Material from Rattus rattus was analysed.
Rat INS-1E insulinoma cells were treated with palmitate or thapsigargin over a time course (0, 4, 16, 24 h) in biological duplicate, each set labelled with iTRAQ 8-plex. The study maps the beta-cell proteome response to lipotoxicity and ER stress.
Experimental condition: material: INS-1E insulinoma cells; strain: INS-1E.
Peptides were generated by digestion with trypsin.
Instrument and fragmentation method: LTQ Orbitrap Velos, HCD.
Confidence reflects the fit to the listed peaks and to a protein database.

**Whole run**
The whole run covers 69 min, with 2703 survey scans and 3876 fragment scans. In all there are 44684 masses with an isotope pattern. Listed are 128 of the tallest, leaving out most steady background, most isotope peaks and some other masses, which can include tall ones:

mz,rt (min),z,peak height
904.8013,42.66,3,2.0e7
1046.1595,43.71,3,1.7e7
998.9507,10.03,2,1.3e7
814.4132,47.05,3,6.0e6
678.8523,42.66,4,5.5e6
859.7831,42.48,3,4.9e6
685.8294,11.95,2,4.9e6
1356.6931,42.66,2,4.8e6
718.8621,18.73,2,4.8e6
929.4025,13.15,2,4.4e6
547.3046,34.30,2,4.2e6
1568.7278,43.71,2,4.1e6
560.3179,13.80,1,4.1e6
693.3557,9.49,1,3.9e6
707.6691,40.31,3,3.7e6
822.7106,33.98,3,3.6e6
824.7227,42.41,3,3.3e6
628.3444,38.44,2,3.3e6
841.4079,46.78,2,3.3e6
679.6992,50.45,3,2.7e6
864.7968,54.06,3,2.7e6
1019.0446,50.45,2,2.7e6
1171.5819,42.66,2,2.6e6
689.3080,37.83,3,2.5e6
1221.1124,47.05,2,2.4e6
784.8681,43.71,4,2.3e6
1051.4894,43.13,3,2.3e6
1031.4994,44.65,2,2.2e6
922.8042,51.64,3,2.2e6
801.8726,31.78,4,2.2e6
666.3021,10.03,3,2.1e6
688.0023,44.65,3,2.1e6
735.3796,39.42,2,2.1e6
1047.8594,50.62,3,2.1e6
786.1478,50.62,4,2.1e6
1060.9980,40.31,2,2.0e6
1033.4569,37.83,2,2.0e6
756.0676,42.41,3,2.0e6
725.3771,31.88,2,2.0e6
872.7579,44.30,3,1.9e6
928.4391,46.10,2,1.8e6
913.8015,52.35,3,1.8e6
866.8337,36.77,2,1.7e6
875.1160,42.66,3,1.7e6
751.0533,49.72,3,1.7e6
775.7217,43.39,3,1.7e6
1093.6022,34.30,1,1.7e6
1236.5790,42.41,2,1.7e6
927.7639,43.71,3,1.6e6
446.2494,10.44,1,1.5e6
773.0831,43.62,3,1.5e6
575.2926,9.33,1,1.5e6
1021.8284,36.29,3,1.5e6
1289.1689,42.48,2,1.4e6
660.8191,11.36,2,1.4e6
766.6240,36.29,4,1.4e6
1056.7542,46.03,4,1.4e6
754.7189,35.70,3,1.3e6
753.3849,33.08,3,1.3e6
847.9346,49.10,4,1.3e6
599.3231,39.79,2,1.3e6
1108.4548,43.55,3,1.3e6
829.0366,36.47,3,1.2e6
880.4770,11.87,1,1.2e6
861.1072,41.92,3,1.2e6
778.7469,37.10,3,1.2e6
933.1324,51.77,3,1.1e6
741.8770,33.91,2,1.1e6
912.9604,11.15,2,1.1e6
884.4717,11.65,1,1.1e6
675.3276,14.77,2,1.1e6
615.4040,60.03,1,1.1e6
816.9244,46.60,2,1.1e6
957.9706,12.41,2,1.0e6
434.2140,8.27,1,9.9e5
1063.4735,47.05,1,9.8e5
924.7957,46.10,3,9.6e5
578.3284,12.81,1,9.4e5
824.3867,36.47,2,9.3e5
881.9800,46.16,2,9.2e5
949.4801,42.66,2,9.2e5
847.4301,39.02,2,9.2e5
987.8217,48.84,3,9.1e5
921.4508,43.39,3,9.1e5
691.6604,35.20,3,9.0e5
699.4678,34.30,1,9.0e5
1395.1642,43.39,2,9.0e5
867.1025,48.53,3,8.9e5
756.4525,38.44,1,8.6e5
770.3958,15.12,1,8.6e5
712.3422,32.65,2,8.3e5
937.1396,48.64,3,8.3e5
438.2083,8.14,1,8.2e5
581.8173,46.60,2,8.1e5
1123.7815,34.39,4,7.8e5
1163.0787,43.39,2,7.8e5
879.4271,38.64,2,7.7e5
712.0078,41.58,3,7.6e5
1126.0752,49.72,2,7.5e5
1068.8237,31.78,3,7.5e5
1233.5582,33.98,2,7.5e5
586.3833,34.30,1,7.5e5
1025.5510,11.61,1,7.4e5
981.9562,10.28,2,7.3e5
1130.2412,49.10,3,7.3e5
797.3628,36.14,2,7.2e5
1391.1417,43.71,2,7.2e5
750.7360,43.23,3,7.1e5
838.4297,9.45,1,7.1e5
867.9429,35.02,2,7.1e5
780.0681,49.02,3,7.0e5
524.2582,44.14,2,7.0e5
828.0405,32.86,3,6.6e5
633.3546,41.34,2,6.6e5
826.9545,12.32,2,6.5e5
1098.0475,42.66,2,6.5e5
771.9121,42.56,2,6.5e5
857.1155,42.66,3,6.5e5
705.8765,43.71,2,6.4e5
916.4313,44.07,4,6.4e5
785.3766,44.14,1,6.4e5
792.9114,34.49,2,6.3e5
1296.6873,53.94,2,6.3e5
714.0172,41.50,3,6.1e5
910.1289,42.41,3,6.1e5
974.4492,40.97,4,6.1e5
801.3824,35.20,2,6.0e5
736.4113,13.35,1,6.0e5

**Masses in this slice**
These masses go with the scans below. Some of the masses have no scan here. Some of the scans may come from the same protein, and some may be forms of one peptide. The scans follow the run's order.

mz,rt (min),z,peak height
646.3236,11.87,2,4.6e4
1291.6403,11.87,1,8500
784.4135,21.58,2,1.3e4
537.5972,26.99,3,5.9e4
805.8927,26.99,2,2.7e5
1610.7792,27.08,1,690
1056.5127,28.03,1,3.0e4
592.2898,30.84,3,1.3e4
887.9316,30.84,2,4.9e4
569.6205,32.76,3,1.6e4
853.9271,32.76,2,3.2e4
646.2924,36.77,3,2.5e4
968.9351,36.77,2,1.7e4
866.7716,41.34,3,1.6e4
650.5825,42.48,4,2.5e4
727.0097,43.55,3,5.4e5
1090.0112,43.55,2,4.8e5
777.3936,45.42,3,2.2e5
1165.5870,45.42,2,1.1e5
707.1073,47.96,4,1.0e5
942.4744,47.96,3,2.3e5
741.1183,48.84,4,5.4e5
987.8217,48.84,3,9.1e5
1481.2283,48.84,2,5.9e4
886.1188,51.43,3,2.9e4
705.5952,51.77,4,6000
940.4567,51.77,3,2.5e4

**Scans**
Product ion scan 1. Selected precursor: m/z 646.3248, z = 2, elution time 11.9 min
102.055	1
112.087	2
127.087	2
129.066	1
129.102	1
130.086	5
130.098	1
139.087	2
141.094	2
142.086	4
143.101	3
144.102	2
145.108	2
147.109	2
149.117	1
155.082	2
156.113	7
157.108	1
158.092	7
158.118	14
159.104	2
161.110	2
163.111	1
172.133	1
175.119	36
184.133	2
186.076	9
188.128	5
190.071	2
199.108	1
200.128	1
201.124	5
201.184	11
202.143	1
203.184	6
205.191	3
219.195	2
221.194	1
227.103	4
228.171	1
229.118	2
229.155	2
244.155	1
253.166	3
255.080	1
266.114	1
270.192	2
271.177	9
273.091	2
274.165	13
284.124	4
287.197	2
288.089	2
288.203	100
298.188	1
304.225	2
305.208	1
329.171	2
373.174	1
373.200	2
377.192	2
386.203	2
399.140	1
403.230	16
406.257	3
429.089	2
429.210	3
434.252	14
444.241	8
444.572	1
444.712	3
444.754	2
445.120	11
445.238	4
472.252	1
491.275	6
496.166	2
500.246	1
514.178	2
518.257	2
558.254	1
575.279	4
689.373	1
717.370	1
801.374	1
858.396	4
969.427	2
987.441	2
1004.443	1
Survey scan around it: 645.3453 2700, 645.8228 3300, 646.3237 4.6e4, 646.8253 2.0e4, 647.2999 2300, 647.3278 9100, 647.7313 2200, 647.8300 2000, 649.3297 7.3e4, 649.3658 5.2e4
Best hit: [iTRAQ8plex]-EGPEGN[Deamidated]DIR (98%)
Source protein: AMP deaminase 2 (Ampd2, Q02356, Rattus norvegicus) (or a close relative)
Ions assigned:
ion	m/z
immonium E	102.055
immonium R-NH3	112.087
internal GP-CO	127.087
internal GP	155.082
y1-H2O	157.108
y1-NH3	158.092
y1	175.119
internal PE-CO	199.108
internal DI-CO	201.124
internal PE	227.103
internal DI	229.118
internal GPE-H2O	266.114
y2-H2O	270.192
y2-NH3	271.177
internal GPE	284.124
y2	288.203
cleaved tag	305.208
y3-NH3	386.203
y3	403.230
a1	406.257
b1	434.252
b2	491.275
y4-H2O	500.246
internal PEGN[Deamidated]D	514.178
y4	518.257
y5-NH3	558.254
y5	575.279
a4	689.373
b4	717.370
y7	801.374
y8	858.396
b7	1004.443

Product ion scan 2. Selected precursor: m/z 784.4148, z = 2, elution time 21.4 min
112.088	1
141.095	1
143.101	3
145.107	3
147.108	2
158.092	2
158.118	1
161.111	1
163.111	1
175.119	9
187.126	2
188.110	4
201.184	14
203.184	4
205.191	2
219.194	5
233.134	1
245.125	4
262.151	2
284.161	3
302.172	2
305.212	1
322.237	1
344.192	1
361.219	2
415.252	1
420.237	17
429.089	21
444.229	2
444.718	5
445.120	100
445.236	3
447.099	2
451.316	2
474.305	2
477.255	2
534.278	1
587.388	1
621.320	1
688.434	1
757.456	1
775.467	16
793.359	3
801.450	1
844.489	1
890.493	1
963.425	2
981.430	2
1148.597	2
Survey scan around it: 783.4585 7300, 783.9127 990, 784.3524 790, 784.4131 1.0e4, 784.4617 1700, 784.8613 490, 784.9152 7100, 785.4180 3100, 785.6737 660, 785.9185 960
Best hit: [iTRAQ8plex]-DGGSGN[Deamidated]STIIVSR (99%)
Source protein: E3 ubiquitin-protein ligase HUWE1 (Huwe1, P51593, Rattus norvegicus)
Ions assigned:
ion	m/z
immonium R-NH3	112.088
y1-NH3	158.092
y1	175.119
y2-NH3	245.125
y2	262.151
internal STI-H2O	284.161
internal STI	302.172
cleaved tag	305.212
y3-NH3	344.192
y3	361.219
internal STII	415.252
b1	420.237
y4	474.305
b2	477.255
b3	534.278
y5	587.388
b4	621.320
y6	688.434
y7-H2O	757.456
y7	775.467
b6	793.359
y8	890.493
b8-H2O	963.425
b8	981.430
y12	1148.597

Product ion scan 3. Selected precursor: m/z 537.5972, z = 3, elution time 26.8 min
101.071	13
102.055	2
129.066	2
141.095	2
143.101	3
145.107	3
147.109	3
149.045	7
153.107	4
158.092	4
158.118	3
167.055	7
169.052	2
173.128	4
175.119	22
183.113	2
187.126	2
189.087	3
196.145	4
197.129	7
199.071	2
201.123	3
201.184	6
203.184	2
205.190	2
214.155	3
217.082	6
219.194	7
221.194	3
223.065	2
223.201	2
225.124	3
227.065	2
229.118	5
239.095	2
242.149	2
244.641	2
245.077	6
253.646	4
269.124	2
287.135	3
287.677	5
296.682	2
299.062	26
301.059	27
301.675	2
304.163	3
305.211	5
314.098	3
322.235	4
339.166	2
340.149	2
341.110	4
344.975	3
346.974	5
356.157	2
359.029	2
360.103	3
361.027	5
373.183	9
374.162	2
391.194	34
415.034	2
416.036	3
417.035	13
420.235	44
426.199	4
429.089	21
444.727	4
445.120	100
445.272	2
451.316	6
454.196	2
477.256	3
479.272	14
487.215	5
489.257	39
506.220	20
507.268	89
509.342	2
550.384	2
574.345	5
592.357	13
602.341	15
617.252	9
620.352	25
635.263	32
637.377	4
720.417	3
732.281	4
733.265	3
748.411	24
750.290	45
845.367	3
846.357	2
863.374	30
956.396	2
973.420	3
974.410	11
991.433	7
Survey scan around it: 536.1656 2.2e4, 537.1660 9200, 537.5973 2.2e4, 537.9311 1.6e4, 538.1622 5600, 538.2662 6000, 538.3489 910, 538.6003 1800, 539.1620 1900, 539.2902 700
Best hit: [iTRAQ8plex]-DSIQLDEDSER (99%)
Source protein: Cullin-associated NEDD8-dissociated protein 2 (Cand2, Q9R0L4, Rattus norvegicus)
Ions assigned:
ion	m/z
immonium Q	101.071
immonium E	102.055
y1-NH3	158.092
internal SI-CO	173.128
y1	175.119
internal SI-H2O	183.113
internal SE-CO	189.087
internal SE-H2O	199.071
internal SI	201.123
internal IQ-CO	214.155
internal SE	217.082
internal DE-H2O	227.065
internal LD	229.118
internal IQ	242.149
internal DE	245.077
y2-NH3	287.135
y2	304.163
cleaved tag	305.211
internal DED	360.103
y3-H2O	373.183
y3-NH3	374.162
y3	391.194
b1	420.235
a2	479.272
y8-H2O 2+	487.215
b2-H2O	489.257
y4	506.220
b2	507.268
a3	592.357
b3-H2O	602.341
y5-H2O	617.252
b3	620.352
y5	635.263
a4	720.417
y6-H2O	732.281
y6-NH3	733.265
b4	748.411
y6	750.290
y7-H2O	845.367
y7-H2O 13C	846.357
y7	863.374
y8-H2O	973.420
y8-NH3	974.410
y8	991.433

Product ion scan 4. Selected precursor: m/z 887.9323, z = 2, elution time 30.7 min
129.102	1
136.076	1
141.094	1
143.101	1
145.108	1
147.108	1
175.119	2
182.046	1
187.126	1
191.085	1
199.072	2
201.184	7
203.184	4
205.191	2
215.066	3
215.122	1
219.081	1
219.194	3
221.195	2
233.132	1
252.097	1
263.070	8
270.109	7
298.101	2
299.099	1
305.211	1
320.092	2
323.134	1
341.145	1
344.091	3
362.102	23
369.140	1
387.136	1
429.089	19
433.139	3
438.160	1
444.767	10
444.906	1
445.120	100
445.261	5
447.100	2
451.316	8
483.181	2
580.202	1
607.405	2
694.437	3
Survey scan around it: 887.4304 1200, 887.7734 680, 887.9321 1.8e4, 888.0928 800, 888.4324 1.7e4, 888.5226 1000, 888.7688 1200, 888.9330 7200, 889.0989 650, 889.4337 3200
Best hit: [Acetyl]-GDM[Oxidation]ANNSVAYSGVK[iTRAQ8plex] (90%)
Source protein: Plasma membrane calcium-transporting ATPase 1 (Atp2b1, P11505, Rattus norvegicus)
Ions assigned:
ion	m/z
immonium Y	136.076
b2	215.066
b3-CH4SO	298.101
cleaved tag	305.211
b3-H2O	344.091
b3	362.102
b4-CH4SO	369.140
b4	433.139
y1	451.316
b5-CH4SO	483.181
y3	607.405
y4	694.437

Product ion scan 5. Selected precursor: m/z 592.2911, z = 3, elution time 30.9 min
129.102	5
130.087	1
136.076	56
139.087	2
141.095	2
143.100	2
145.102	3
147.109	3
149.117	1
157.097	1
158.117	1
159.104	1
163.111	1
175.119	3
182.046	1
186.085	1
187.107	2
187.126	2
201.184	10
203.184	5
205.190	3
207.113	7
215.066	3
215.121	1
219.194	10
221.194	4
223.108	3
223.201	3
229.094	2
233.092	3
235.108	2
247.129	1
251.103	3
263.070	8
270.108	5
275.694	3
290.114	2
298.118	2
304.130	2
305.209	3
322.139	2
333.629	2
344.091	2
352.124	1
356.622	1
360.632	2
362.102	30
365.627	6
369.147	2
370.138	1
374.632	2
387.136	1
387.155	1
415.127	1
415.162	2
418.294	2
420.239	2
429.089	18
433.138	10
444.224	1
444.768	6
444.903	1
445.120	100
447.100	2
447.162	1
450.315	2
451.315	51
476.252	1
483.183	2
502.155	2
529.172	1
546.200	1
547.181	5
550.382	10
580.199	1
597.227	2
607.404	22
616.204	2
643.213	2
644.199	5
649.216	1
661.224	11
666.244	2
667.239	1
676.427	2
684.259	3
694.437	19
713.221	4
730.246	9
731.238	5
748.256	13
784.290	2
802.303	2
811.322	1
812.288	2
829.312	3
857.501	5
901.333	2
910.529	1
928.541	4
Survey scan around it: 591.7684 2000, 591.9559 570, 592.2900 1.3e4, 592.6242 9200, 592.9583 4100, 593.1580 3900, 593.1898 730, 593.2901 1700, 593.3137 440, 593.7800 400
The same neutral mass as scan 4, at another charge and at about the same time. The peaks in common include scan 4's b2, b3, b4, y1, y3 and y4.
Best hit: [Acetyl]-GDM[Oxidation]ANNSVAYSGVK[iTRAQ8plex] (99%)
Source protein: Plasma membrane calcium-transporting ATPase 1 (Atp2b1, P11505, Rattus norvegicus)
Ions assigned:
ion	m/z
internal GV-CO	129.102
immonium Y	136.076
internal GV	157.097
internal AN	186.085
internal SV	187.107
internal AY-CO	207.113
b2	215.066
internal YS-CO	223.108
internal NN	229.094
internal YS-H2O	233.092
internal AY	235.108
internal YS	251.103
internal DM[Oxidation]	263.070
y2 2+	275.694
internal AYS-H2O	304.130
cleaved tag	305.209
internal AYS	322.139
b3-H2O	344.091
b3	362.102
b4-H2O	415.127
b4	433.138
internal M[Oxidation]ANN	447.162
y1	451.315
b5-CH4SO	483.183
b5-H2O	529.172
b5	547.181
y2	550.382
b6-CH4SO	597.227
y3	607.404
b6-H2O	643.213
b6-NH3	644.199
b6	661.224
y4-H2O	676.427
b7-CH4SO	684.259
y4	694.437
b7-H2O	730.246
b7-NH3	731.238
b7	748.256
b8-H2O	829.312
y5	857.501
b9-NH3	901.333
y6-H2O	910.529
y6	928.541

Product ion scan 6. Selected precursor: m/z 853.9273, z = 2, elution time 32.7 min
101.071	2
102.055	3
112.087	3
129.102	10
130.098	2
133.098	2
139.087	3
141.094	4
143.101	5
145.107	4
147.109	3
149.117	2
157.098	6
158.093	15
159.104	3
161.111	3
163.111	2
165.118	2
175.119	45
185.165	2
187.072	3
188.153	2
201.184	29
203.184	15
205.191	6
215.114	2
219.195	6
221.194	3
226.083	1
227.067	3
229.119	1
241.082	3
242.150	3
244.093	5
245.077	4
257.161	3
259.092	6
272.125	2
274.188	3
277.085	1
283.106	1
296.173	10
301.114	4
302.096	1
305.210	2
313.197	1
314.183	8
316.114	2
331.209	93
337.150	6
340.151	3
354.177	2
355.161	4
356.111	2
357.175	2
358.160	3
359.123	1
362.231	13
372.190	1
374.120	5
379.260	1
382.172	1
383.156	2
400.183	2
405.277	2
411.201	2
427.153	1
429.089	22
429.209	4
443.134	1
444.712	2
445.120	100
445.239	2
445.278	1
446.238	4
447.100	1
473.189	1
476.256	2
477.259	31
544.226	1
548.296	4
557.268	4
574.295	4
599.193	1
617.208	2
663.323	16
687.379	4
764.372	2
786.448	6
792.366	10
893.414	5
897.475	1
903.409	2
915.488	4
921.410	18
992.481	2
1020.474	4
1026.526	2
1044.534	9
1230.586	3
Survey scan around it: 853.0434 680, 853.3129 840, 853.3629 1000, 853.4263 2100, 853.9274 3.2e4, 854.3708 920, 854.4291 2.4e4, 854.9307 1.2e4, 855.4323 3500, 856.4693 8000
Best hit: [iTRAQ8plex]-GDADEEVIQDGVR (99%)
Source protein: Iron-sulfur cluster assembly 1 homolog, mitochondrial (Isca1, Q80W96, Rattus norvegicus)
Ions assigned:
ion	m/z
immonium Q	101.071
immonium E	102.055
immonium R-NH3	112.087
internal GV-CO	129.102
internal GV	157.098
y1-NH3	158.093
y1	175.119
internal DA	187.072
internal DE-H2O	227.067
internal EV	229.119
internal EE-H2O	241.082
internal IQ	242.150
internal QD	244.093
internal DE	245.077
y2-NH3	257.161
internal EE	259.092
internal DGV	272.125
y2	274.188
internal QDG	301.114
internal DAD	302.096
cleaved tag	305.210
y3-H2O	313.197
y3-NH3	314.183
internal ADE	316.114
y3	331.209
internal EEV-H2O	340.151
internal DEE-H2O	356.111
internal IQD	357.175
internal EEV	358.160
b1	362.231
internal DEE	374.120
internal QDGV	400.183
y4-NH3	429.209
y4	446.238
internal DEEV	473.189
b2	477.259
b3	548.296
y5-NH3	557.268
y5	574.295
b4	663.323
y6	687.379
a5	764.372
y7	786.448
b5	792.366
a6	893.414
y8-H2O	897.475
b6-H2O	903.409
y8	915.488
b6	921.410
a7	992.481
b7	1020.474
y9-H2O	1026.526
y9	1044.534
y11	1230.586

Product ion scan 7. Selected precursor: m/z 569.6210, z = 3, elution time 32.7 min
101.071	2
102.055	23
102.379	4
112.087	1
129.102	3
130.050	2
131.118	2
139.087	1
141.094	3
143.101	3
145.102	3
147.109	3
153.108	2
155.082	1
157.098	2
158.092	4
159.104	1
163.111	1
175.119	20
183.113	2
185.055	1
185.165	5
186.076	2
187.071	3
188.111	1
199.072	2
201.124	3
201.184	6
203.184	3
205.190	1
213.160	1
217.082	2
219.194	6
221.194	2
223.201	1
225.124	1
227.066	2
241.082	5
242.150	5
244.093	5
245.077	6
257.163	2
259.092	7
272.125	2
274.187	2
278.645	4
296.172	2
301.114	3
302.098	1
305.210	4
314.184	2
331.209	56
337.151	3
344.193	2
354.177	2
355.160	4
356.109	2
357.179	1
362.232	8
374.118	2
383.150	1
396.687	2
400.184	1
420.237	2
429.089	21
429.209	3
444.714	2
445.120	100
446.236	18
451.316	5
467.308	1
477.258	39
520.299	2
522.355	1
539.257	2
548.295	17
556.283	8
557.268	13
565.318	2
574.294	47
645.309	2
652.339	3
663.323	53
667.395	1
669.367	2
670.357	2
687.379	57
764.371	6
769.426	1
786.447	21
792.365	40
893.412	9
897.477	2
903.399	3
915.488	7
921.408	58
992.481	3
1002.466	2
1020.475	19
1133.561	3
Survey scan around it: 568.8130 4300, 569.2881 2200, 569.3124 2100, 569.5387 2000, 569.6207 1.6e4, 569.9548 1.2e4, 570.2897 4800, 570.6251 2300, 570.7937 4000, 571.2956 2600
Same neutral mass as scan 6, in a different charge state and at about the same time. The peaks in common include that scan's y1, y2, y3, y4, y5, y6, y7 and y8.
Best hit: [iTRAQ8plex]-GDADEEVIQDGVR (99%)
Source protein: Iron-sulfur cluster assembly 1 homolog, mitochondrial (Isca1, Q80W96, Rattus norvegicus)
Ions assigned:
ion	m/z
immonium Q	101.071
immonium E	102.055
immonium R-NH3	112.087
internal GV-CO	129.102
internal GV	157.098
y1-NH3	158.092
y1	175.119
internal VI-CO	185.165
internal DA	187.071
internal VI	213.160
internal DE-CO	217.082
internal DE-H2O	227.066
internal EE-H2O	241.082
internal IQ	242.150
internal QD	244.093
internal DE	245.077
y2-NH3	257.163
internal EE	259.092
internal DGV	272.125
y2	274.187
y5-H2O 2+	278.645
internal QDG	301.114
internal DAD	302.098
cleaved tag	305.210
y3-NH3	314.184
y3	331.209
y6 2+	344.193
internal DEE-H2O	356.109
internal IQD	357.179
b1	362.232
internal DEE	374.118
internal QDGV	400.184
y4-NH3	429.209
y4	446.236
b2	477.258
a3	520.299
b3	548.295
y5-H2O	556.283
y5-NH3	557.268
y5	574.294
b4-H2O	645.309
b4	663.323
y6-H2O	669.367
y6-NH3	670.357
y6	687.379
a5	764.371
y7-NH3	769.426
y7	786.447
b5	792.365
a6	893.412
y8-H2O	897.477
b6-H2O	903.399
y8	915.488
b6	921.408
a7	992.481
b7-H2O	1002.466
b7	1020.475
b8	1133.561

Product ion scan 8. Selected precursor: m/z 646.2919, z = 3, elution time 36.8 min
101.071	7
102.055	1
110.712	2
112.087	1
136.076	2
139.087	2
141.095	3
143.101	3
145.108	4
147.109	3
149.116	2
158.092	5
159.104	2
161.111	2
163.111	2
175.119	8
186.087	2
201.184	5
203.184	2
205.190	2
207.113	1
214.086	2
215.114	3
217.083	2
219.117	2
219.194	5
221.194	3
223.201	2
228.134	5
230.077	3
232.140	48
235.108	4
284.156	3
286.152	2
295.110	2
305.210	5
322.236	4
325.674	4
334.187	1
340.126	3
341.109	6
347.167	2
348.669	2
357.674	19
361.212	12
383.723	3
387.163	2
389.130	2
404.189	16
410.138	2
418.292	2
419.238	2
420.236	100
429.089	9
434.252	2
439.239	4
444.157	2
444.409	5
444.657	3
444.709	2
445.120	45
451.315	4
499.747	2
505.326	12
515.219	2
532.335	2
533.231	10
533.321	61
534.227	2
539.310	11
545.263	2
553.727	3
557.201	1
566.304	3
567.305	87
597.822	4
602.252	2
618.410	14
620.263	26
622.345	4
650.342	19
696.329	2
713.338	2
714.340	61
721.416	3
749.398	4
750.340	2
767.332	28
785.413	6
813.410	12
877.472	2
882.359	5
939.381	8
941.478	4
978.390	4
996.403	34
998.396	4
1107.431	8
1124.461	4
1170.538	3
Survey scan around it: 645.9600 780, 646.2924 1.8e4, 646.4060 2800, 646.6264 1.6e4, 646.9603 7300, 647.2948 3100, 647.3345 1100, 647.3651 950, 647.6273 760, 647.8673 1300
Best hit: [iTRAQ8plex]-DFM[Oxidation]VQGGDFSEGN[Deamidated]GR (99%)
Source protein: Peptidyl-prolyl cis-trans isomerase G (Ppig, O55035, Rattus norvegicus)
Ions assigned:
ion	m/z
immonium Q	101.071
immonium E	102.055
immonium R-NH3	112.087
y1-NH3	158.092
y1	175.119
internal QG	186.087
internal FS-CO	207.113
y2-NH3	215.114
internal SE	217.083
internal VQ	228.134
internal GGD	230.077
y2	232.140
internal FS	235.108
internal FM[Oxidation]	295.110
cleaved tag	305.210
y3	347.167
y4-NH3	387.163
internal SEGN[Deamidated]	389.130
y4	404.189
b1	420.236
y5-H2O	515.219
y5	533.231
y5 13C	534.227
a2	539.310
y11-H2O 2+	553.727
b2	567.305
y6-H2O	602.252
y6	620.263
b3-CH4SO	650.342
b3-H2O	696.329
b3	714.340
y7	767.332
a4	785.413
b4	813.410
b5-CH4SO	877.472
y8	882.359
y9	939.381
b5	941.478
y10-H2O	978.390
y10	996.403
y11-NH3	1107.431
y11	1124.461
b8	1170.538

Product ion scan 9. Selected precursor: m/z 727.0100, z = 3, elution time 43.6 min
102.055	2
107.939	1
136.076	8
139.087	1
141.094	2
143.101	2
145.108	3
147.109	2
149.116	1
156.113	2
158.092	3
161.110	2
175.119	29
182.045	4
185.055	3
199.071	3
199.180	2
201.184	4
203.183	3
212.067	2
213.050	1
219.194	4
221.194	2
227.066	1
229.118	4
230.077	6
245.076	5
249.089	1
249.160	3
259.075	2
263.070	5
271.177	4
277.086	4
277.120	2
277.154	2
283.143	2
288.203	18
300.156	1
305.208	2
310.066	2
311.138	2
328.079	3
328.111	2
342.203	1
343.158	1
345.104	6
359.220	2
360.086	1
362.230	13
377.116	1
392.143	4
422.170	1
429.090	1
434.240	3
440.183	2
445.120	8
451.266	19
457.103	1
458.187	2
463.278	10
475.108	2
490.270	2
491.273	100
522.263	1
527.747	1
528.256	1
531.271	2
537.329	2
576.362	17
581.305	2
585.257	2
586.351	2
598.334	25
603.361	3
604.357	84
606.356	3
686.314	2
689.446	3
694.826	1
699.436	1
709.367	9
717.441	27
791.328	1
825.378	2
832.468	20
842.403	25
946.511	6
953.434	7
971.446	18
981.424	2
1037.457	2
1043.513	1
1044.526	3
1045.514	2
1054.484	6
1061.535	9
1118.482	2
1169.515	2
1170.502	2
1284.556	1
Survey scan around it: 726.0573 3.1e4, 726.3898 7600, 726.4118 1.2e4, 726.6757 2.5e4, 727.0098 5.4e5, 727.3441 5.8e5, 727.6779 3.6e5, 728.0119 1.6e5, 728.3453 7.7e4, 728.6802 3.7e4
Best hit: [iTRAQ8plex]-GEIIDNDM[Oxidation]EDEFYLR (99%)
Source protein: Beta-catenin-like protein 1 (Ctnnbl1, Q4V8K2, Rattus norvegicus)
Ions assigned:
ion	m/z
immonium E	102.055
immonium Y	136.076
y1-NH3	158.092
y1	175.119
internal ED-H2O	227.066
internal ID	229.118
internal DN	230.077
internal ED	245.076
internal M[Oxidation]E-CO	249.089
internal YL-CO	249.160
internal M[Oxidation]E-H2O	259.075
internal DM[Oxidation]	263.070
y2-NH3	271.177
internal M[Oxidation]E	277.086
internal EF	277.120
internal YL	277.154
internal FY-CO	283.143
y2	288.203
cleaved tag	305.208
internal FY	311.138
internal IID	342.203
internal IDN	343.158
internal DND	345.104
b1	362.230
internal NDM[Oxidation]	377.116
internal DEF	392.143
internal EFY-H2O	422.170
y3-NH3	434.240
internal EFY	440.183
y3	451.266
internal IDND	458.187
a2	463.278
b2	491.273
a3	576.362
y4-NH3	581.305
b3-H2O	586.351
y4	598.334
b3	604.357
a4	689.446
b4-H2O	699.436
y5-H2O	709.367
b4	717.441
y6-NH3	825.378
b5	832.468
y6	842.403
b6	946.511
y7-H2O	953.434
y7	971.446
b7-H2O	1043.513
b7-NH3	1044.526
b7-NH3 13C	1045.514
y8-CH4SO	1054.484
b7	1061.535
y8	1118.482
y9-CH4SO	1169.515
y9-CH4SO 13C	1170.502

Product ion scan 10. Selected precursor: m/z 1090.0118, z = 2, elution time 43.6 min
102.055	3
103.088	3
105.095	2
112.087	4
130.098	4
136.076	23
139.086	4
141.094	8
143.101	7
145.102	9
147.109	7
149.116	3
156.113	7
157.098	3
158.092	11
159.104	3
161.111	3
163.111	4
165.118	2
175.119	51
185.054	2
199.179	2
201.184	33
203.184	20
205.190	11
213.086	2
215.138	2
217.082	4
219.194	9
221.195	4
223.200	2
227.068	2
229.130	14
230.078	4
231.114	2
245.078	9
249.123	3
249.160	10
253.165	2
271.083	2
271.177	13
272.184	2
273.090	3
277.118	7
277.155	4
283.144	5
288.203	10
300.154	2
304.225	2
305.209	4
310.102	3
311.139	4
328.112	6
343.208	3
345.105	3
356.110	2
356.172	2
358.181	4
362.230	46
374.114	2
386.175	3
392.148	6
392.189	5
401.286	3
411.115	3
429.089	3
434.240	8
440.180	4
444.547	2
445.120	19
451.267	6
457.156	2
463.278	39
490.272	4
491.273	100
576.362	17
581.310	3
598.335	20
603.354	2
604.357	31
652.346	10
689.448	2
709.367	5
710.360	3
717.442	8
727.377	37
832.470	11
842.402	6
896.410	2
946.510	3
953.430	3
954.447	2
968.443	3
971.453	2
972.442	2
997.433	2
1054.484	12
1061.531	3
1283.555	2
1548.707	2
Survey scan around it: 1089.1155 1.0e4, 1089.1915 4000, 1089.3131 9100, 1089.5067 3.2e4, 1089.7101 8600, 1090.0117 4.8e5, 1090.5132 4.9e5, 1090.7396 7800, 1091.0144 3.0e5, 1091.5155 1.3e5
The same neutral mass as scan 9, at another charge and at about the same time. The peaks in common include that scan's b6, b7, y1, y2, y3, y4, y6 and y7.
Best hit: [iTRAQ8plex]-GEIIDNDM[Oxidation]EDEFYLR (99%)
Source protein: Beta-catenin-like protein 1 (Ctnnbl1, Q4V8K2, Rattus norvegicus)
Ions assigned:
ion	m/z
immonium E	102.055
immonium R-NH3	112.087
immonium Y	136.076
y1-NH3	158.092
y1	175.119
internal ED-CO	217.082
internal ED-H2O	227.068
internal DN	230.078
internal ED	245.078
internal EF-CO	249.123
internal YL-CO	249.160
y2-NH3	271.177
y2-NH3 13C	272.184
internal EF	277.118
internal YL	277.155
internal FY-CO	283.144
y2	288.203
cleaved tag	305.209
internal FY	311.139
internal DND	345.105
internal EDE-H2O	356.110
b1	362.230
internal EDE	374.114
internal DEF	392.148
y3-NH3	434.240
internal EFY	440.180
y3	451.267
a2	463.278
b2	491.273
a3	576.362
y4-NH3	581.310
y4	598.335
b3	604.357
a4	689.448
y5-H2O	709.367
y5-NH3	710.360
b4	717.442
y5	727.377
b5	832.470
y6	842.402
b6	946.510
y7-H2O	953.430
y7-H2O 13C	954.447
y7	971.453
y7 13C	972.442
y8-CH4SO	1054.484
b7	1061.531
y10-CH4SO	1283.555

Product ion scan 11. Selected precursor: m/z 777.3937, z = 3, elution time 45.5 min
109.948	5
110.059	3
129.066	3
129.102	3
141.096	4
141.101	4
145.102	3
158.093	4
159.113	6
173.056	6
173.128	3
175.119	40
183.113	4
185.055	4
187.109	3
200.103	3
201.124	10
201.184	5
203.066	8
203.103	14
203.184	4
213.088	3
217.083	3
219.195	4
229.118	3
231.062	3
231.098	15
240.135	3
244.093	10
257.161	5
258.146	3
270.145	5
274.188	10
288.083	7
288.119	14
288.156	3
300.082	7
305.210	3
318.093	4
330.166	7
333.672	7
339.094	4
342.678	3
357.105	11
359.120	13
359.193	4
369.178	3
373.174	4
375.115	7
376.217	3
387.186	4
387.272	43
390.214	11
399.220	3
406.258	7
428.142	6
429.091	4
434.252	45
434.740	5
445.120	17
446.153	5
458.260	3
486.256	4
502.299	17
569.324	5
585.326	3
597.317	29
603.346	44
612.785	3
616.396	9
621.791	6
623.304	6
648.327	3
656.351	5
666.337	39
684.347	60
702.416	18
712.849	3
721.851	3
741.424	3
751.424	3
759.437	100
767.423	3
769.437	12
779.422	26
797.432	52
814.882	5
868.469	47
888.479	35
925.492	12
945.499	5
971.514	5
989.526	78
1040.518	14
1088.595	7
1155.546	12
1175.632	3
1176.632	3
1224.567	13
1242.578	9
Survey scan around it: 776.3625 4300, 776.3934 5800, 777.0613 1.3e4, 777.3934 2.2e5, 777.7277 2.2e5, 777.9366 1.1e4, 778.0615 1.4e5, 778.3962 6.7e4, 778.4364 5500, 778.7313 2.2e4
Best hit: [iTRAQ8plex]-EYSIAGDDSVTEGVTDLVR (99%)
Source protein: Small G protein signaling modulator 3 (Sgsm3, Q6P6R7, Rattus norvegicus)
Ions assigned:
ion	m/z
internal AG	129.066
y1-NH3	158.093
internal SV-CO	159.113
internal GD	173.056
internal SI-CO	173.128
y1	175.119
internal SI-H2O	183.113
internal DS-H2O	185.055
internal SV	187.109
internal SI	201.124
internal DS	203.066
internal TE-CO	203.103
internal TE-H2O	213.088
internal TD	217.083
internal DL	229.118
internal DD	231.062
internal TE	231.098
internal GVT-H2O	240.135
internal AGD	244.093
y2-NH3	257.161
internal GVT	258.146
internal SVT-H2O	270.145
y2	274.188
internal GDD	288.083
internal TEG	288.119
internal SVT	288.156
internal DDS-H2O	300.082
cleaved tag	305.210
internal DDS	318.093
internal VTE	330.166
internal AGDD	359.120
internal GVTD	373.174
internal GDDS	375.115
internal VTEG	387.186
y3	387.272
a1	406.258
b1	434.252
y9-H2O 2+	486.256
y4	502.299
a2	569.324
b2	597.317
y5	603.346
a3	656.351
b3-H2O	666.337
b3	684.347
y6	702.416
y7-H2O	741.424
y7	759.437
a4	769.437
b4-H2O	779.422
b4	797.432
b5	868.469
y8	888.479
b6	925.492
y9-H2O	971.514
y9	989.526
b7	1040.518
y10	1088.595
b8	1155.546
y11	1175.632
y11 13C	1176.632
b9-H2O	1224.567
b9	1242.578

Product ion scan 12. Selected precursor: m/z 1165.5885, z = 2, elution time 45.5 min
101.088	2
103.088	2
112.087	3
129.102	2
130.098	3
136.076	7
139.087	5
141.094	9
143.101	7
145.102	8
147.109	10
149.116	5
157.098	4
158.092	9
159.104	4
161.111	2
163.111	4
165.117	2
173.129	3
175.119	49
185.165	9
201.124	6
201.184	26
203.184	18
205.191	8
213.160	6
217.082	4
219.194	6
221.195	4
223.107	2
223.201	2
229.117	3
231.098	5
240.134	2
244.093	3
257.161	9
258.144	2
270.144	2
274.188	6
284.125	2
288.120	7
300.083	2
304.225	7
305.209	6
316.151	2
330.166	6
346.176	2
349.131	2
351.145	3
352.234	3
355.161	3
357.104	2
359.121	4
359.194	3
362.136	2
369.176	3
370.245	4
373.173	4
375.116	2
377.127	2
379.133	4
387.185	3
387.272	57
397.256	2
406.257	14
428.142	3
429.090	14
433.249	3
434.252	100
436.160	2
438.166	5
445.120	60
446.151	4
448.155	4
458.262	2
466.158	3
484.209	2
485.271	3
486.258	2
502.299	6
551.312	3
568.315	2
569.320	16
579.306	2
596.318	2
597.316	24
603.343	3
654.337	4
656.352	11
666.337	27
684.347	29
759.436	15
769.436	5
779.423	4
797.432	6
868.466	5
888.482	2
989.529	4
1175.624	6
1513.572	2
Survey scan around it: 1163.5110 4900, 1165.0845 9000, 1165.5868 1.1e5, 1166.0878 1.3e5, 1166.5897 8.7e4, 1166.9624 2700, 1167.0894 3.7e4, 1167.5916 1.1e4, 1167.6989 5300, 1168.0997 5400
Same neutral mass as scan 11, at another charge and at about the same time. Shared peaks include scan 11's y2, y3, y4, y5, y7, y8, y9 and y11.
Best hit: [iTRAQ8plex]-EYSIAGDDSVTEGVTDLVR (99%)
Source protein: Small G protein signaling modulator 3 (Sgsm3, Q6P6R7, Rattus norvegicus)
Ions assigned:
ion	m/z
immonium R-NH3	112.087
internal GV-CO	129.102
immonium Y	136.076
internal GV	157.098
y1-NH3	158.092
internal SI-CO	173.129
y1	175.119
internal LV-CO	185.165
internal SI	201.124
internal LV	213.160
internal TD	217.082
internal DL	229.117
internal TE	231.098
internal GVT-H2O	240.134
internal AGD	244.093
y2-NH3	257.161
internal GVT	258.144
y2	274.188
internal TEG	288.120
cleaved tag	305.209
internal VTD	316.151
internal VTE	330.166
internal AGDD	359.121
y3-NH3	370.245
internal GVTD	373.173
internal GDDS	375.116
internal VTEG	387.185
y3	387.272
a1	406.257
b1	434.252
y4-NH3	485.271
y9-H2O 2+	486.258
y4	502.299
a2	569.320
b2-H2O	579.306
b2	597.316
y5	603.343
a3	656.352
b3-H2O	666.337
b3	684.347
y7	759.436
a4	769.436
b4-H2O	779.423
b4	797.432
b5	868.466
y8	888.482
y9	989.529
y11	1175.624

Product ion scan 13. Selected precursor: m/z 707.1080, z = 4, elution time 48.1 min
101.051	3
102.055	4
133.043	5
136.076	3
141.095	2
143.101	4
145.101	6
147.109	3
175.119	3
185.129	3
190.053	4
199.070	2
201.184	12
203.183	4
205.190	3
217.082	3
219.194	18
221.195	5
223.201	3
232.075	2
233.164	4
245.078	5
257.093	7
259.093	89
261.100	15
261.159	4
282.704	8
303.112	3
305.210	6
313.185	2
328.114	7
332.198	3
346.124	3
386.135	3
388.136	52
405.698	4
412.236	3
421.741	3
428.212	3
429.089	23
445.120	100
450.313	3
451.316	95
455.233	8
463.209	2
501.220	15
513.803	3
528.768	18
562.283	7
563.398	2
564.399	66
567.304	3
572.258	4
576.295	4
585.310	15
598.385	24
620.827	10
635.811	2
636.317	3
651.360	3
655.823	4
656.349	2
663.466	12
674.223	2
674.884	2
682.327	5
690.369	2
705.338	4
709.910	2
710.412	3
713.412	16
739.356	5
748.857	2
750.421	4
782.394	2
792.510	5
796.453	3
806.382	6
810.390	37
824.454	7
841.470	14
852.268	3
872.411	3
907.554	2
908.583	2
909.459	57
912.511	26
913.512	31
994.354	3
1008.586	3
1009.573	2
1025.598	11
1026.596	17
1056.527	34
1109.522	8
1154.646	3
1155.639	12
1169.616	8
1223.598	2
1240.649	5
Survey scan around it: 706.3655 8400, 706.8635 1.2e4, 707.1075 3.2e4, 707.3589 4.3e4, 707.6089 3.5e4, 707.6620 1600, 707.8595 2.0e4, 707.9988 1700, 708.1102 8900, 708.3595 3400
Best hit: [iTRAQ8plex]-FDDGAVFLAAC[Carbamidomethyl]SSGDTDEVLK[iTRAQ8plex] (99%)
Source protein: Protein phosphatase 1 regulatory subunit 12A (Ppp1r12a, Q10728, Rattus norvegicus)
Ions assigned:
ion	m/z
immonium E	102.055
immonium C(cam)	133.043
y2 2+	282.704
internal AAC[Carbamidomethyl]	303.112
cleaved tag	305.210
internal TDE-H2O	328.114
internal FLA	332.198
internal TDE	346.124
y1	451.316
y2	564.399
b2	567.304
y3	663.466
b3	682.327
b4	739.356
y11-H2O 2+	748.857
a5	782.394
y4	792.510
b5	810.390
b6	909.459
y6	1008.586
b7	1056.527
b8	1169.616
b9	1240.649

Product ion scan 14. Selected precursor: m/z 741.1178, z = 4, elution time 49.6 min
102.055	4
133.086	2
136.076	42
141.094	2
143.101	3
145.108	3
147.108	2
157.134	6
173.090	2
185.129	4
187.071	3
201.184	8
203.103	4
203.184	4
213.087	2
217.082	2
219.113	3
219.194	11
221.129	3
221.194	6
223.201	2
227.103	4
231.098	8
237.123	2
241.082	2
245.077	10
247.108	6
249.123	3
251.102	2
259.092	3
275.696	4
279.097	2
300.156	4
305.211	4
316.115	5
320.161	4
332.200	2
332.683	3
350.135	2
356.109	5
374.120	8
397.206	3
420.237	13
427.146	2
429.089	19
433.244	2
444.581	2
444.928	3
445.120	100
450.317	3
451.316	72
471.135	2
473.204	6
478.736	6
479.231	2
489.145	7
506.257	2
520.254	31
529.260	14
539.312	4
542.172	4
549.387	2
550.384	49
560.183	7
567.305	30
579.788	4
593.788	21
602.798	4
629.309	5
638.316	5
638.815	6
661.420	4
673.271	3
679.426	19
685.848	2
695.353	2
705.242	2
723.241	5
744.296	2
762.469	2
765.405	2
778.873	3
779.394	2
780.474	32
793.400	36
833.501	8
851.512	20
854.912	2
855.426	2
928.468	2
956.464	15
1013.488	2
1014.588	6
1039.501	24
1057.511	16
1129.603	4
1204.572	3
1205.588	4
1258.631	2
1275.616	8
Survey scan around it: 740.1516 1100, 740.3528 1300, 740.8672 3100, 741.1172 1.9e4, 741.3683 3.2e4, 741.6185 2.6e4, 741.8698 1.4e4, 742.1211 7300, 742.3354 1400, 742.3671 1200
Best hit: [iTRAQ8plex]-DFPEYTFAIADEEDYATEVK[iTRAQ8plex] (99%)
Source protein: Protein disulfide-isomerase A4 (Pdia4, P38659, Rattus norvegicus)
Ions assigned:
ion	m/z
immonium E	102.055
immonium Y	136.076
internal AI-CO	157.134
internal AT	173.090
internal AI	185.129
internal AD	187.071
internal TE-CO	203.103
internal TE-H2O	213.087
internal DE-CO	217.082
internal FA	219.113
internal TF-CO	221.129
internal PE	227.103
internal TE	231.098
internal EE-H2O	241.082
internal DE	245.077
internal TF	249.123
internal DY-CO	251.102
internal EE	259.092
y2 2+	275.696
internal DY	279.097
internal IAD	300.156
cleaved tag	305.211
internal ADE	316.115
internal TFA	320.161
internal FAI	332.200
internal DYA	350.135
internal DEE-H2O	356.109
internal DEE	374.120
b1	420.237
internal TFAI	433.244
y1	451.316
internal DEED	489.145
a2	539.312
y2	550.384
b2	567.305
y3-H2O	661.420
y3	679.426
y4-H2O	762.469
a4	765.405
y4	780.474
b4	793.400
y5-H2O	833.501
y5	851.512
a5	928.468
b5	956.464
b6-H2O	1039.501
b6	1057.511
y7	1129.603
b7	1204.572
b7 13C	1205.588
y8	1258.631
b8	1275.616

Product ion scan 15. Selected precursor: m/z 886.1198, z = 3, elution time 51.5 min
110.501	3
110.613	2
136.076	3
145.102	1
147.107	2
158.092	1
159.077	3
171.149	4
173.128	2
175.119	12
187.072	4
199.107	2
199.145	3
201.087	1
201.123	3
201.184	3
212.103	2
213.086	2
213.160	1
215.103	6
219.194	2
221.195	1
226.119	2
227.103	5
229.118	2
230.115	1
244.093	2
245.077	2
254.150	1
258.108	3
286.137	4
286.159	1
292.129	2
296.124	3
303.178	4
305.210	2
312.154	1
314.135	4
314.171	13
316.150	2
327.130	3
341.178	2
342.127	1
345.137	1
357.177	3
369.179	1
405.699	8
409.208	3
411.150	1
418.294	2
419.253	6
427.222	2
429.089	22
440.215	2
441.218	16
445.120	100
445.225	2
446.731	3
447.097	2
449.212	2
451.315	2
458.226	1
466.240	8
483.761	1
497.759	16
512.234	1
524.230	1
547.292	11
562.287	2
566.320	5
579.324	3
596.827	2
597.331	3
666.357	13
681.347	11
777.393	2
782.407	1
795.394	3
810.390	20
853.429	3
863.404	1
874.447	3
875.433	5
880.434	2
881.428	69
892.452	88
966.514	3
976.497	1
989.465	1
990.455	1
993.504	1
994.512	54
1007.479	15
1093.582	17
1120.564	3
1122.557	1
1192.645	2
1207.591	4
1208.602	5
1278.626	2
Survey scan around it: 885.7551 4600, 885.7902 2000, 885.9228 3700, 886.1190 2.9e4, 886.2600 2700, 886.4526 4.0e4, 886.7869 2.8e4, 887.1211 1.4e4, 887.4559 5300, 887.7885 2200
Best hit: [iTRAQ8plex]-NFDEAIVVDAASLDPESLYQR (99%)
Source protein: A-kinase anchor protein 10, mitochondrial (Akap10, A0A8I6ABZ8, Rattus norvegicus)
Ions assigned:
ion	m/z
immonium Y	136.076
y1-NH3	158.092
internal AS	159.077
internal VV-CO	171.149
internal SL-CO	173.128
y1	175.119
internal DA	187.072
internal PE-CO	199.107
internal VV	199.145
internal EA	201.087
internal SL	201.123
internal AAS-H2O	212.103
internal DP	213.086
internal IV	213.160
internal VD	215.103
internal PE	227.103
internal LD	229.118
internal AAS	230.115
internal DE	245.077
internal DAA	258.108
internal VDA	286.137
internal YQ	292.129
internal PES-H2O	296.124
y2	303.178
cleaved tag	305.210
internal PES	314.135
internal EAI	314.171
internal SLD	316.150
internal DPE	342.127
internal DAAS	345.137
internal VDAA	357.177
b1	419.253
internal PESL	427.222
y7 2+	446.731
y3-NH3	449.212
y3	466.240
b2	566.320
y4	579.324
y5	666.357
b3	681.347
y6-H2O	777.393
a4	782.407
y6	795.394
b4	810.390
a5	853.429
y7-H2O	874.447
y7-NH3	875.433
precursor-NH3 3+	880.434
b5	881.428
y7	892.452
a6	966.514
b6-H2O	976.497
y8-H2O	989.465
y8-NH3	990.455
b6	994.512
y8	1007.479
b7	1093.582
y9	1120.564
b8	1192.645
y10	1207.591
y10 13C	1208.602
y11	1278.626

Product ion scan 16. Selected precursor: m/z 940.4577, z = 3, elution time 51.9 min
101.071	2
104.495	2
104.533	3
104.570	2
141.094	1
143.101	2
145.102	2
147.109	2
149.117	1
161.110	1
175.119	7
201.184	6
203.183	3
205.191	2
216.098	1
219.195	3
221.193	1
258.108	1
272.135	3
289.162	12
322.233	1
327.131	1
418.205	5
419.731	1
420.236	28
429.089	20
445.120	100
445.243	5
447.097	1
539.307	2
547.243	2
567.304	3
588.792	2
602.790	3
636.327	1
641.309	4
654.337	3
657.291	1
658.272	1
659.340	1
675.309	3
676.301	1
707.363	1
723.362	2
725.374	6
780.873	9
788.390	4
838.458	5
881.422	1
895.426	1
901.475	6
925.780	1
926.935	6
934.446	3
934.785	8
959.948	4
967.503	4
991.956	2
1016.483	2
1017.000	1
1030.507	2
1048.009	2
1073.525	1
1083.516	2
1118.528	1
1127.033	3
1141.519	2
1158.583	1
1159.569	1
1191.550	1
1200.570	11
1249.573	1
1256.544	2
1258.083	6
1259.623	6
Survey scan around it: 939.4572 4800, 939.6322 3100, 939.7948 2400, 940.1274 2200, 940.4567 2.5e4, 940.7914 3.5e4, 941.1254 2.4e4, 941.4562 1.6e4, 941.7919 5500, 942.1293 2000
Best hit: [iTRAQ8plex]-DFSALESQLQDTQELLQEENR, carrying a sodium ion in place of a proton (+21.982 Da) at an undetermined site (90%)
Source protein: Myosin-9 (Myh9, Q62812, Rattus norvegicus)
Ions assigned:
ion	m/z
immonium Q	101.071
y1	175.119
internal SQ	216.098
internal QE	258.108
y2-NH3	272.135
y2	289.162
y3	418.205
b1	420.236
a2	539.307
y4	547.243
b2	567.304
b3-H2O	636.327
b3	654.337
y5-H2O	657.291
y5-NH3	658.272
y5	675.309
y5 13C	676.301
b4-H2O	707.363
b4	725.374
y6	788.390
b5	838.458
y7	901.475
y15 2+	926.935
precursor-H2O 3+	934.446
precursor-NH3 3+	934.785
b6	967.503
y8	1030.507
y17 2+	1048.009
y18 2+	1083.516
y19-NH3 2+	1118.528
y19 2+	1127.033
y9	1158.583
y9 13C	1159.569
y20-H2O 2+	1191.550
y20 2+	1200.570
y10	1259.623

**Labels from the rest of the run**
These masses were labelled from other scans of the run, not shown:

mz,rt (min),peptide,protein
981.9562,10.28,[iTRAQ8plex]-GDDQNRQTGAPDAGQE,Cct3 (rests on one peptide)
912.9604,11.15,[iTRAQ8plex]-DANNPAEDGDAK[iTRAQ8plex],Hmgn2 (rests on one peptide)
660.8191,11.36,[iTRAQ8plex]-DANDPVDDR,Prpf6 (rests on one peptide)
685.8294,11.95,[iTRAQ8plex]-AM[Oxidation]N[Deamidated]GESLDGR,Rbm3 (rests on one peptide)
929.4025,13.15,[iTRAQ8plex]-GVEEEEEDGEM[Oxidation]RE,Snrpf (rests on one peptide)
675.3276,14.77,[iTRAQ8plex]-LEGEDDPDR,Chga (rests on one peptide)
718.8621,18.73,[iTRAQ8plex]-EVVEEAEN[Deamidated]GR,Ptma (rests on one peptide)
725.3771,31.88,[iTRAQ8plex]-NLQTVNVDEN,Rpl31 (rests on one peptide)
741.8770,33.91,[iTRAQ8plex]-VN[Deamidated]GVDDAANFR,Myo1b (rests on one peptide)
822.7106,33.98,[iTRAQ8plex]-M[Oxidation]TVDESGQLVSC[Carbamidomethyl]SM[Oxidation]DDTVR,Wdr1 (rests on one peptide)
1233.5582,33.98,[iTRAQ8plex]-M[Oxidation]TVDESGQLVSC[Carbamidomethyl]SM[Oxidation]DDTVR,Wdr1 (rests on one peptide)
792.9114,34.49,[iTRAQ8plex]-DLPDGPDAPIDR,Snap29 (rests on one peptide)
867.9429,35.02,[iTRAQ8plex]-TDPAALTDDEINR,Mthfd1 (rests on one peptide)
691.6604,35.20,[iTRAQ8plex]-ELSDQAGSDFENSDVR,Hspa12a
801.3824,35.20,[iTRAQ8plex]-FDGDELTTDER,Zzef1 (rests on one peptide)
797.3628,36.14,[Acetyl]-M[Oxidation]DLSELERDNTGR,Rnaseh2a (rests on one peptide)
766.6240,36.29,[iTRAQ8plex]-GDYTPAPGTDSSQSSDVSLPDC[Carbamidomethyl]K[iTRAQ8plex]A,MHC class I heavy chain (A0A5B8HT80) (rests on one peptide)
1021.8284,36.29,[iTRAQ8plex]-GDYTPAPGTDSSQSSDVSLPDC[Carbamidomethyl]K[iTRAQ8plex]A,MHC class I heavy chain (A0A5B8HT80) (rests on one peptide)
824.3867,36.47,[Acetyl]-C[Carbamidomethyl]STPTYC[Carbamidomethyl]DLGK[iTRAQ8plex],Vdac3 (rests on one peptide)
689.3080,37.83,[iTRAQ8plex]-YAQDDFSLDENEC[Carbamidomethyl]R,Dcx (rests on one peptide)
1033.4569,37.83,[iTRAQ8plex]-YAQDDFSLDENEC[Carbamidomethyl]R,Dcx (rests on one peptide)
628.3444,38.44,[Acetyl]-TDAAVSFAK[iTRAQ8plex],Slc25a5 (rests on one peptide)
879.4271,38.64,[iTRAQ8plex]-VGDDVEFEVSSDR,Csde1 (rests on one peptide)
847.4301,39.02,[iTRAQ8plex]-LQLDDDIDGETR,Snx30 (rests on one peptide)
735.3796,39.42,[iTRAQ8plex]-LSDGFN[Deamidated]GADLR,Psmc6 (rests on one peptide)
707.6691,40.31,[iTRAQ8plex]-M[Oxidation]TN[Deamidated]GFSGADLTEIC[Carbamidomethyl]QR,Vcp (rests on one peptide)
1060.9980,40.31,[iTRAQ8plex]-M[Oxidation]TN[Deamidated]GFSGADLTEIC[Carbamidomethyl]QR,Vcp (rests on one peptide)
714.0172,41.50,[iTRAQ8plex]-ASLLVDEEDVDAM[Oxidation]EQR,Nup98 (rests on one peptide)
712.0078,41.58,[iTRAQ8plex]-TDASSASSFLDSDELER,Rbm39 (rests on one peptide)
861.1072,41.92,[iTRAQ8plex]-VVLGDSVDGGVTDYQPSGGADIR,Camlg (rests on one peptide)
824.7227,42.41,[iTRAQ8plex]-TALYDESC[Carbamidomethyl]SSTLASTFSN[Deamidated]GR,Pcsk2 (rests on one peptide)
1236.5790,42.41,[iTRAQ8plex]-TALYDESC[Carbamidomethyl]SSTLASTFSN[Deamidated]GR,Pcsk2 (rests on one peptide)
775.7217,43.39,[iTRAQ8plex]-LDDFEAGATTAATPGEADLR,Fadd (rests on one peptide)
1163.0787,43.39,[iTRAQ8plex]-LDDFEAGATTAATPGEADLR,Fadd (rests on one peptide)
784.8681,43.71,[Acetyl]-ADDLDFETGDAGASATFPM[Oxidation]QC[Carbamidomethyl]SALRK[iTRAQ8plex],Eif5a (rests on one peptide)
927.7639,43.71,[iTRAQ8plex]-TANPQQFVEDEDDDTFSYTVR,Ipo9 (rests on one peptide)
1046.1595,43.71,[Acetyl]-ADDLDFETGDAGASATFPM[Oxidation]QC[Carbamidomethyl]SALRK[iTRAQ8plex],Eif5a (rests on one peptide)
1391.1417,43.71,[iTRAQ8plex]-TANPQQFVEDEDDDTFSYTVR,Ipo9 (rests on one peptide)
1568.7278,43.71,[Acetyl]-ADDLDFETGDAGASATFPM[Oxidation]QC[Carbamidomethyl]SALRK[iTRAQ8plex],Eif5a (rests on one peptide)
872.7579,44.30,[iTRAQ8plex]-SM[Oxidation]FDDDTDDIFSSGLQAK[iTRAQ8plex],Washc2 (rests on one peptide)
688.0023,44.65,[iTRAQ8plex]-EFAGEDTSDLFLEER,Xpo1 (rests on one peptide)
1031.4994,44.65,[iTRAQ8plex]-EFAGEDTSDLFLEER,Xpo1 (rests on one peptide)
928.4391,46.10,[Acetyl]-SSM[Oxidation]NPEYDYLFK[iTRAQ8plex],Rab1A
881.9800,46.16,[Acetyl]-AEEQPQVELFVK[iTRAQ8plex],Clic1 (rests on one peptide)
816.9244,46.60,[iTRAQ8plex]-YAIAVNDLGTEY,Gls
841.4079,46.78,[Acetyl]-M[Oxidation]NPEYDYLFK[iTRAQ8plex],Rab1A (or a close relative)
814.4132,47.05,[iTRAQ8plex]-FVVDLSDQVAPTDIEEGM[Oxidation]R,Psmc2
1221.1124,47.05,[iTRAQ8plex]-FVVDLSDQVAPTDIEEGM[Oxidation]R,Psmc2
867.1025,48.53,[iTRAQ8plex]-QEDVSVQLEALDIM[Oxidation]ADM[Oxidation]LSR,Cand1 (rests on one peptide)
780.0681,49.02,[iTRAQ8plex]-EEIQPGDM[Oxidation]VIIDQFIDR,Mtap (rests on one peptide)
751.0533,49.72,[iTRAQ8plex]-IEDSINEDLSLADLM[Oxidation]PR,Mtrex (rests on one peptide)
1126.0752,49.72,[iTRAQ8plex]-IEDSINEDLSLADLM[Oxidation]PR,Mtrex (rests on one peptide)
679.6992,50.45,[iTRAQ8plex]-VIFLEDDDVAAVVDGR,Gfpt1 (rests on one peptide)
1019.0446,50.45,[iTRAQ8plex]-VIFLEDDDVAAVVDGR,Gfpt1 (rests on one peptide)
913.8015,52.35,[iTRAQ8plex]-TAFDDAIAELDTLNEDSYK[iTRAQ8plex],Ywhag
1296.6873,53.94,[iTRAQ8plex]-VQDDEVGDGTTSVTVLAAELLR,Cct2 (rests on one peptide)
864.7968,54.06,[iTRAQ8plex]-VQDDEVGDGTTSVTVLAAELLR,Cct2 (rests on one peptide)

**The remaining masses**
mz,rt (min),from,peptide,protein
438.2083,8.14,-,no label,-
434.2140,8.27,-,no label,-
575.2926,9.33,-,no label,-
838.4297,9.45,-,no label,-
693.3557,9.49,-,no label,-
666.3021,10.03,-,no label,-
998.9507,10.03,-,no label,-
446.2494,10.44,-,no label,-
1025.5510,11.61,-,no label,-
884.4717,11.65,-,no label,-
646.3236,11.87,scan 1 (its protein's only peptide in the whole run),[iTRAQ8plex]-EGPEGN[Deamidated]DIR,Ampd2 (or a close relative) (rests on one peptide)
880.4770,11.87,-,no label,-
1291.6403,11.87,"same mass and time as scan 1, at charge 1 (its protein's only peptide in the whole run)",[iTRAQ8plex]-EGPEGN[Deamidated]DIR,Ampd2 (or a close relative) (rests on one peptide)
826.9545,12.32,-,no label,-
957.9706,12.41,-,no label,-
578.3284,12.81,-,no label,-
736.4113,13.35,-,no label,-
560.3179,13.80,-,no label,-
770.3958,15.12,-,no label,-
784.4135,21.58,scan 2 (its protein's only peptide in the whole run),[iTRAQ8plex]-DGGSGN[Deamidated]STIIVSR,Huwe1 (rests on one peptide)
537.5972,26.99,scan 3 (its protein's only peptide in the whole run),[iTRAQ8plex]-DSIQLDEDSER,Cand2 (rests on one peptide)
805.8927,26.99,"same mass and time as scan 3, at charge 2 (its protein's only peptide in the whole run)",[iTRAQ8plex]-DSIQLDEDSER,Cand2 (rests on one peptide)
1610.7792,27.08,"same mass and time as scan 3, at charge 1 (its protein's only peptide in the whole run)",[iTRAQ8plex]-DSIQLDEDSER,Cand2 (rests on one peptide)
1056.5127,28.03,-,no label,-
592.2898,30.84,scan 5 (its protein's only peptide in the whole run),[Acetyl]-GDM[Oxidation]ANNSVAYSGVK[iTRAQ8plex],Atp2b1 (rests on one peptide)
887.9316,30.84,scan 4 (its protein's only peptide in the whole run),[Acetyl]-GDM[Oxidation]ANNSVAYSGVK[iTRAQ8plex],Atp2b1 (rests on one peptide)
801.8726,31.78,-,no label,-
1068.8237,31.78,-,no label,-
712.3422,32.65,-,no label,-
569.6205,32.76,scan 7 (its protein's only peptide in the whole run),[iTRAQ8plex]-GDADEEVIQDGVR,Isca1 (rests on one peptide)
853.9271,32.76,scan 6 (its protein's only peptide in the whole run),[iTRAQ8plex]-GDADEEVIQDGVR,Isca1 (rests on one peptide)
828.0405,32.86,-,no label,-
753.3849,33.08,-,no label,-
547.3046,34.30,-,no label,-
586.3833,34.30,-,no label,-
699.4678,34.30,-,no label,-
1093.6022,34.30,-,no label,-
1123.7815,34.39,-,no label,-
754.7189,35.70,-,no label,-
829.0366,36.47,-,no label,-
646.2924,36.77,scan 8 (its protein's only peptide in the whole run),[iTRAQ8plex]-DFM[Oxidation]VQGGDFSEGN[Deamidated]GR,Ppig (rests on one peptide)
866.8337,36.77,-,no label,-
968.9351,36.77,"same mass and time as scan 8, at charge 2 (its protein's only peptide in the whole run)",[iTRAQ8plex]-DFM[Oxidation]VQGGDFSEGN[Deamidated]GR,Ppig (rests on one peptide)
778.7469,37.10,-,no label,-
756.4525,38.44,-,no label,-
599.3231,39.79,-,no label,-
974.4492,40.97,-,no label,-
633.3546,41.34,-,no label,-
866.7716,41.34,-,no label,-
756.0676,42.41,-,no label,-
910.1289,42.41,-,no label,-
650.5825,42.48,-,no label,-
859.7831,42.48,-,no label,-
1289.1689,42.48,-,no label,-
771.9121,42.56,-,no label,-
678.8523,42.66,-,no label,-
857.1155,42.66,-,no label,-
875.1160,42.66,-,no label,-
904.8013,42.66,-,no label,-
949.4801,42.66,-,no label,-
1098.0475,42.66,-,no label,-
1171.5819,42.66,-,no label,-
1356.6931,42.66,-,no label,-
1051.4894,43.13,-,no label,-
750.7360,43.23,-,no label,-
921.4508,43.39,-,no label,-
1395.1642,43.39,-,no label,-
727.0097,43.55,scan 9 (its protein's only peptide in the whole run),[iTRAQ8plex]-GEIIDNDM[Oxidation]EDEFYLR,Ctnnbl1 (rests on one peptide)
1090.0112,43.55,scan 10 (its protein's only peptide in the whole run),[iTRAQ8plex]-GEIIDNDM[Oxidation]EDEFYLR,Ctnnbl1 (rests on one peptide)
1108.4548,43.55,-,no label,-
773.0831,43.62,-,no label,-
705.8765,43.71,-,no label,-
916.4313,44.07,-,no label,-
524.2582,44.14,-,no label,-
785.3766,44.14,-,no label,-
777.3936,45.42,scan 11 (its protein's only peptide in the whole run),[iTRAQ8plex]-EYSIAGDDSVTEGVTDLVR,Sgsm3 (rests on one peptide)
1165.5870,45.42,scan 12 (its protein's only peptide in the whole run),[iTRAQ8plex]-EYSIAGDDSVTEGVTDLVR,Sgsm3 (rests on one peptide)
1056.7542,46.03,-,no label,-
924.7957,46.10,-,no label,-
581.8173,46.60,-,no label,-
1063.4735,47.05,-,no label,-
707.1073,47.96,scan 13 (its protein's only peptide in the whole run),[iTRAQ8plex]-FDDGAVFLAAC[Carbamidomethyl]SSGDTDEVLK[iTRAQ8plex],Ppp1r12a (rests on one peptide)
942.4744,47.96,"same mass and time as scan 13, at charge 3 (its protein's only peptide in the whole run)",[iTRAQ8plex]-FDDGAVFLAAC[Carbamidomethyl]SSGDTDEVLK[iTRAQ8plex],Ppp1r12a (rests on one peptide)
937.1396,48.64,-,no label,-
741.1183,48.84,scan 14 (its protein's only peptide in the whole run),[iTRAQ8plex]-DFPEYTFAIADEEDYATEVK[iTRAQ8plex],Pdia4 (rests on one peptide)
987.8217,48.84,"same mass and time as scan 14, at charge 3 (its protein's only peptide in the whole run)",[iTRAQ8plex]-DFPEYTFAIADEEDYATEVK[iTRAQ8plex],Pdia4 (rests on one peptide)
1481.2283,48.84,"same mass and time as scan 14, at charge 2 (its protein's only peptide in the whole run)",[iTRAQ8plex]-DFPEYTFAIADEEDYATEVK[iTRAQ8plex],Pdia4 (rests on one peptide)
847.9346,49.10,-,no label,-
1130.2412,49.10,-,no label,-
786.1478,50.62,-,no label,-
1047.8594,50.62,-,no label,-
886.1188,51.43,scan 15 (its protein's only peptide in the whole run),[iTRAQ8plex]-NFDEAIVVDAASLDPESLYQR,Akap10 (rests on one peptide)
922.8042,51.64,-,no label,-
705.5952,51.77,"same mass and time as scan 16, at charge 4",[iTRAQ8plex]-DFSALESQLQDTQELLQEENR with a sodium ion in place of a proton (+21.982 Da) (unlocalised),Myh9
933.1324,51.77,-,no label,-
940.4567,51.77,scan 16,[iTRAQ8plex]-DFSALESQLQDTQELLQEENR with a sodium ion in place of a proton (+21.982 Da); the site is not settled,Myh9
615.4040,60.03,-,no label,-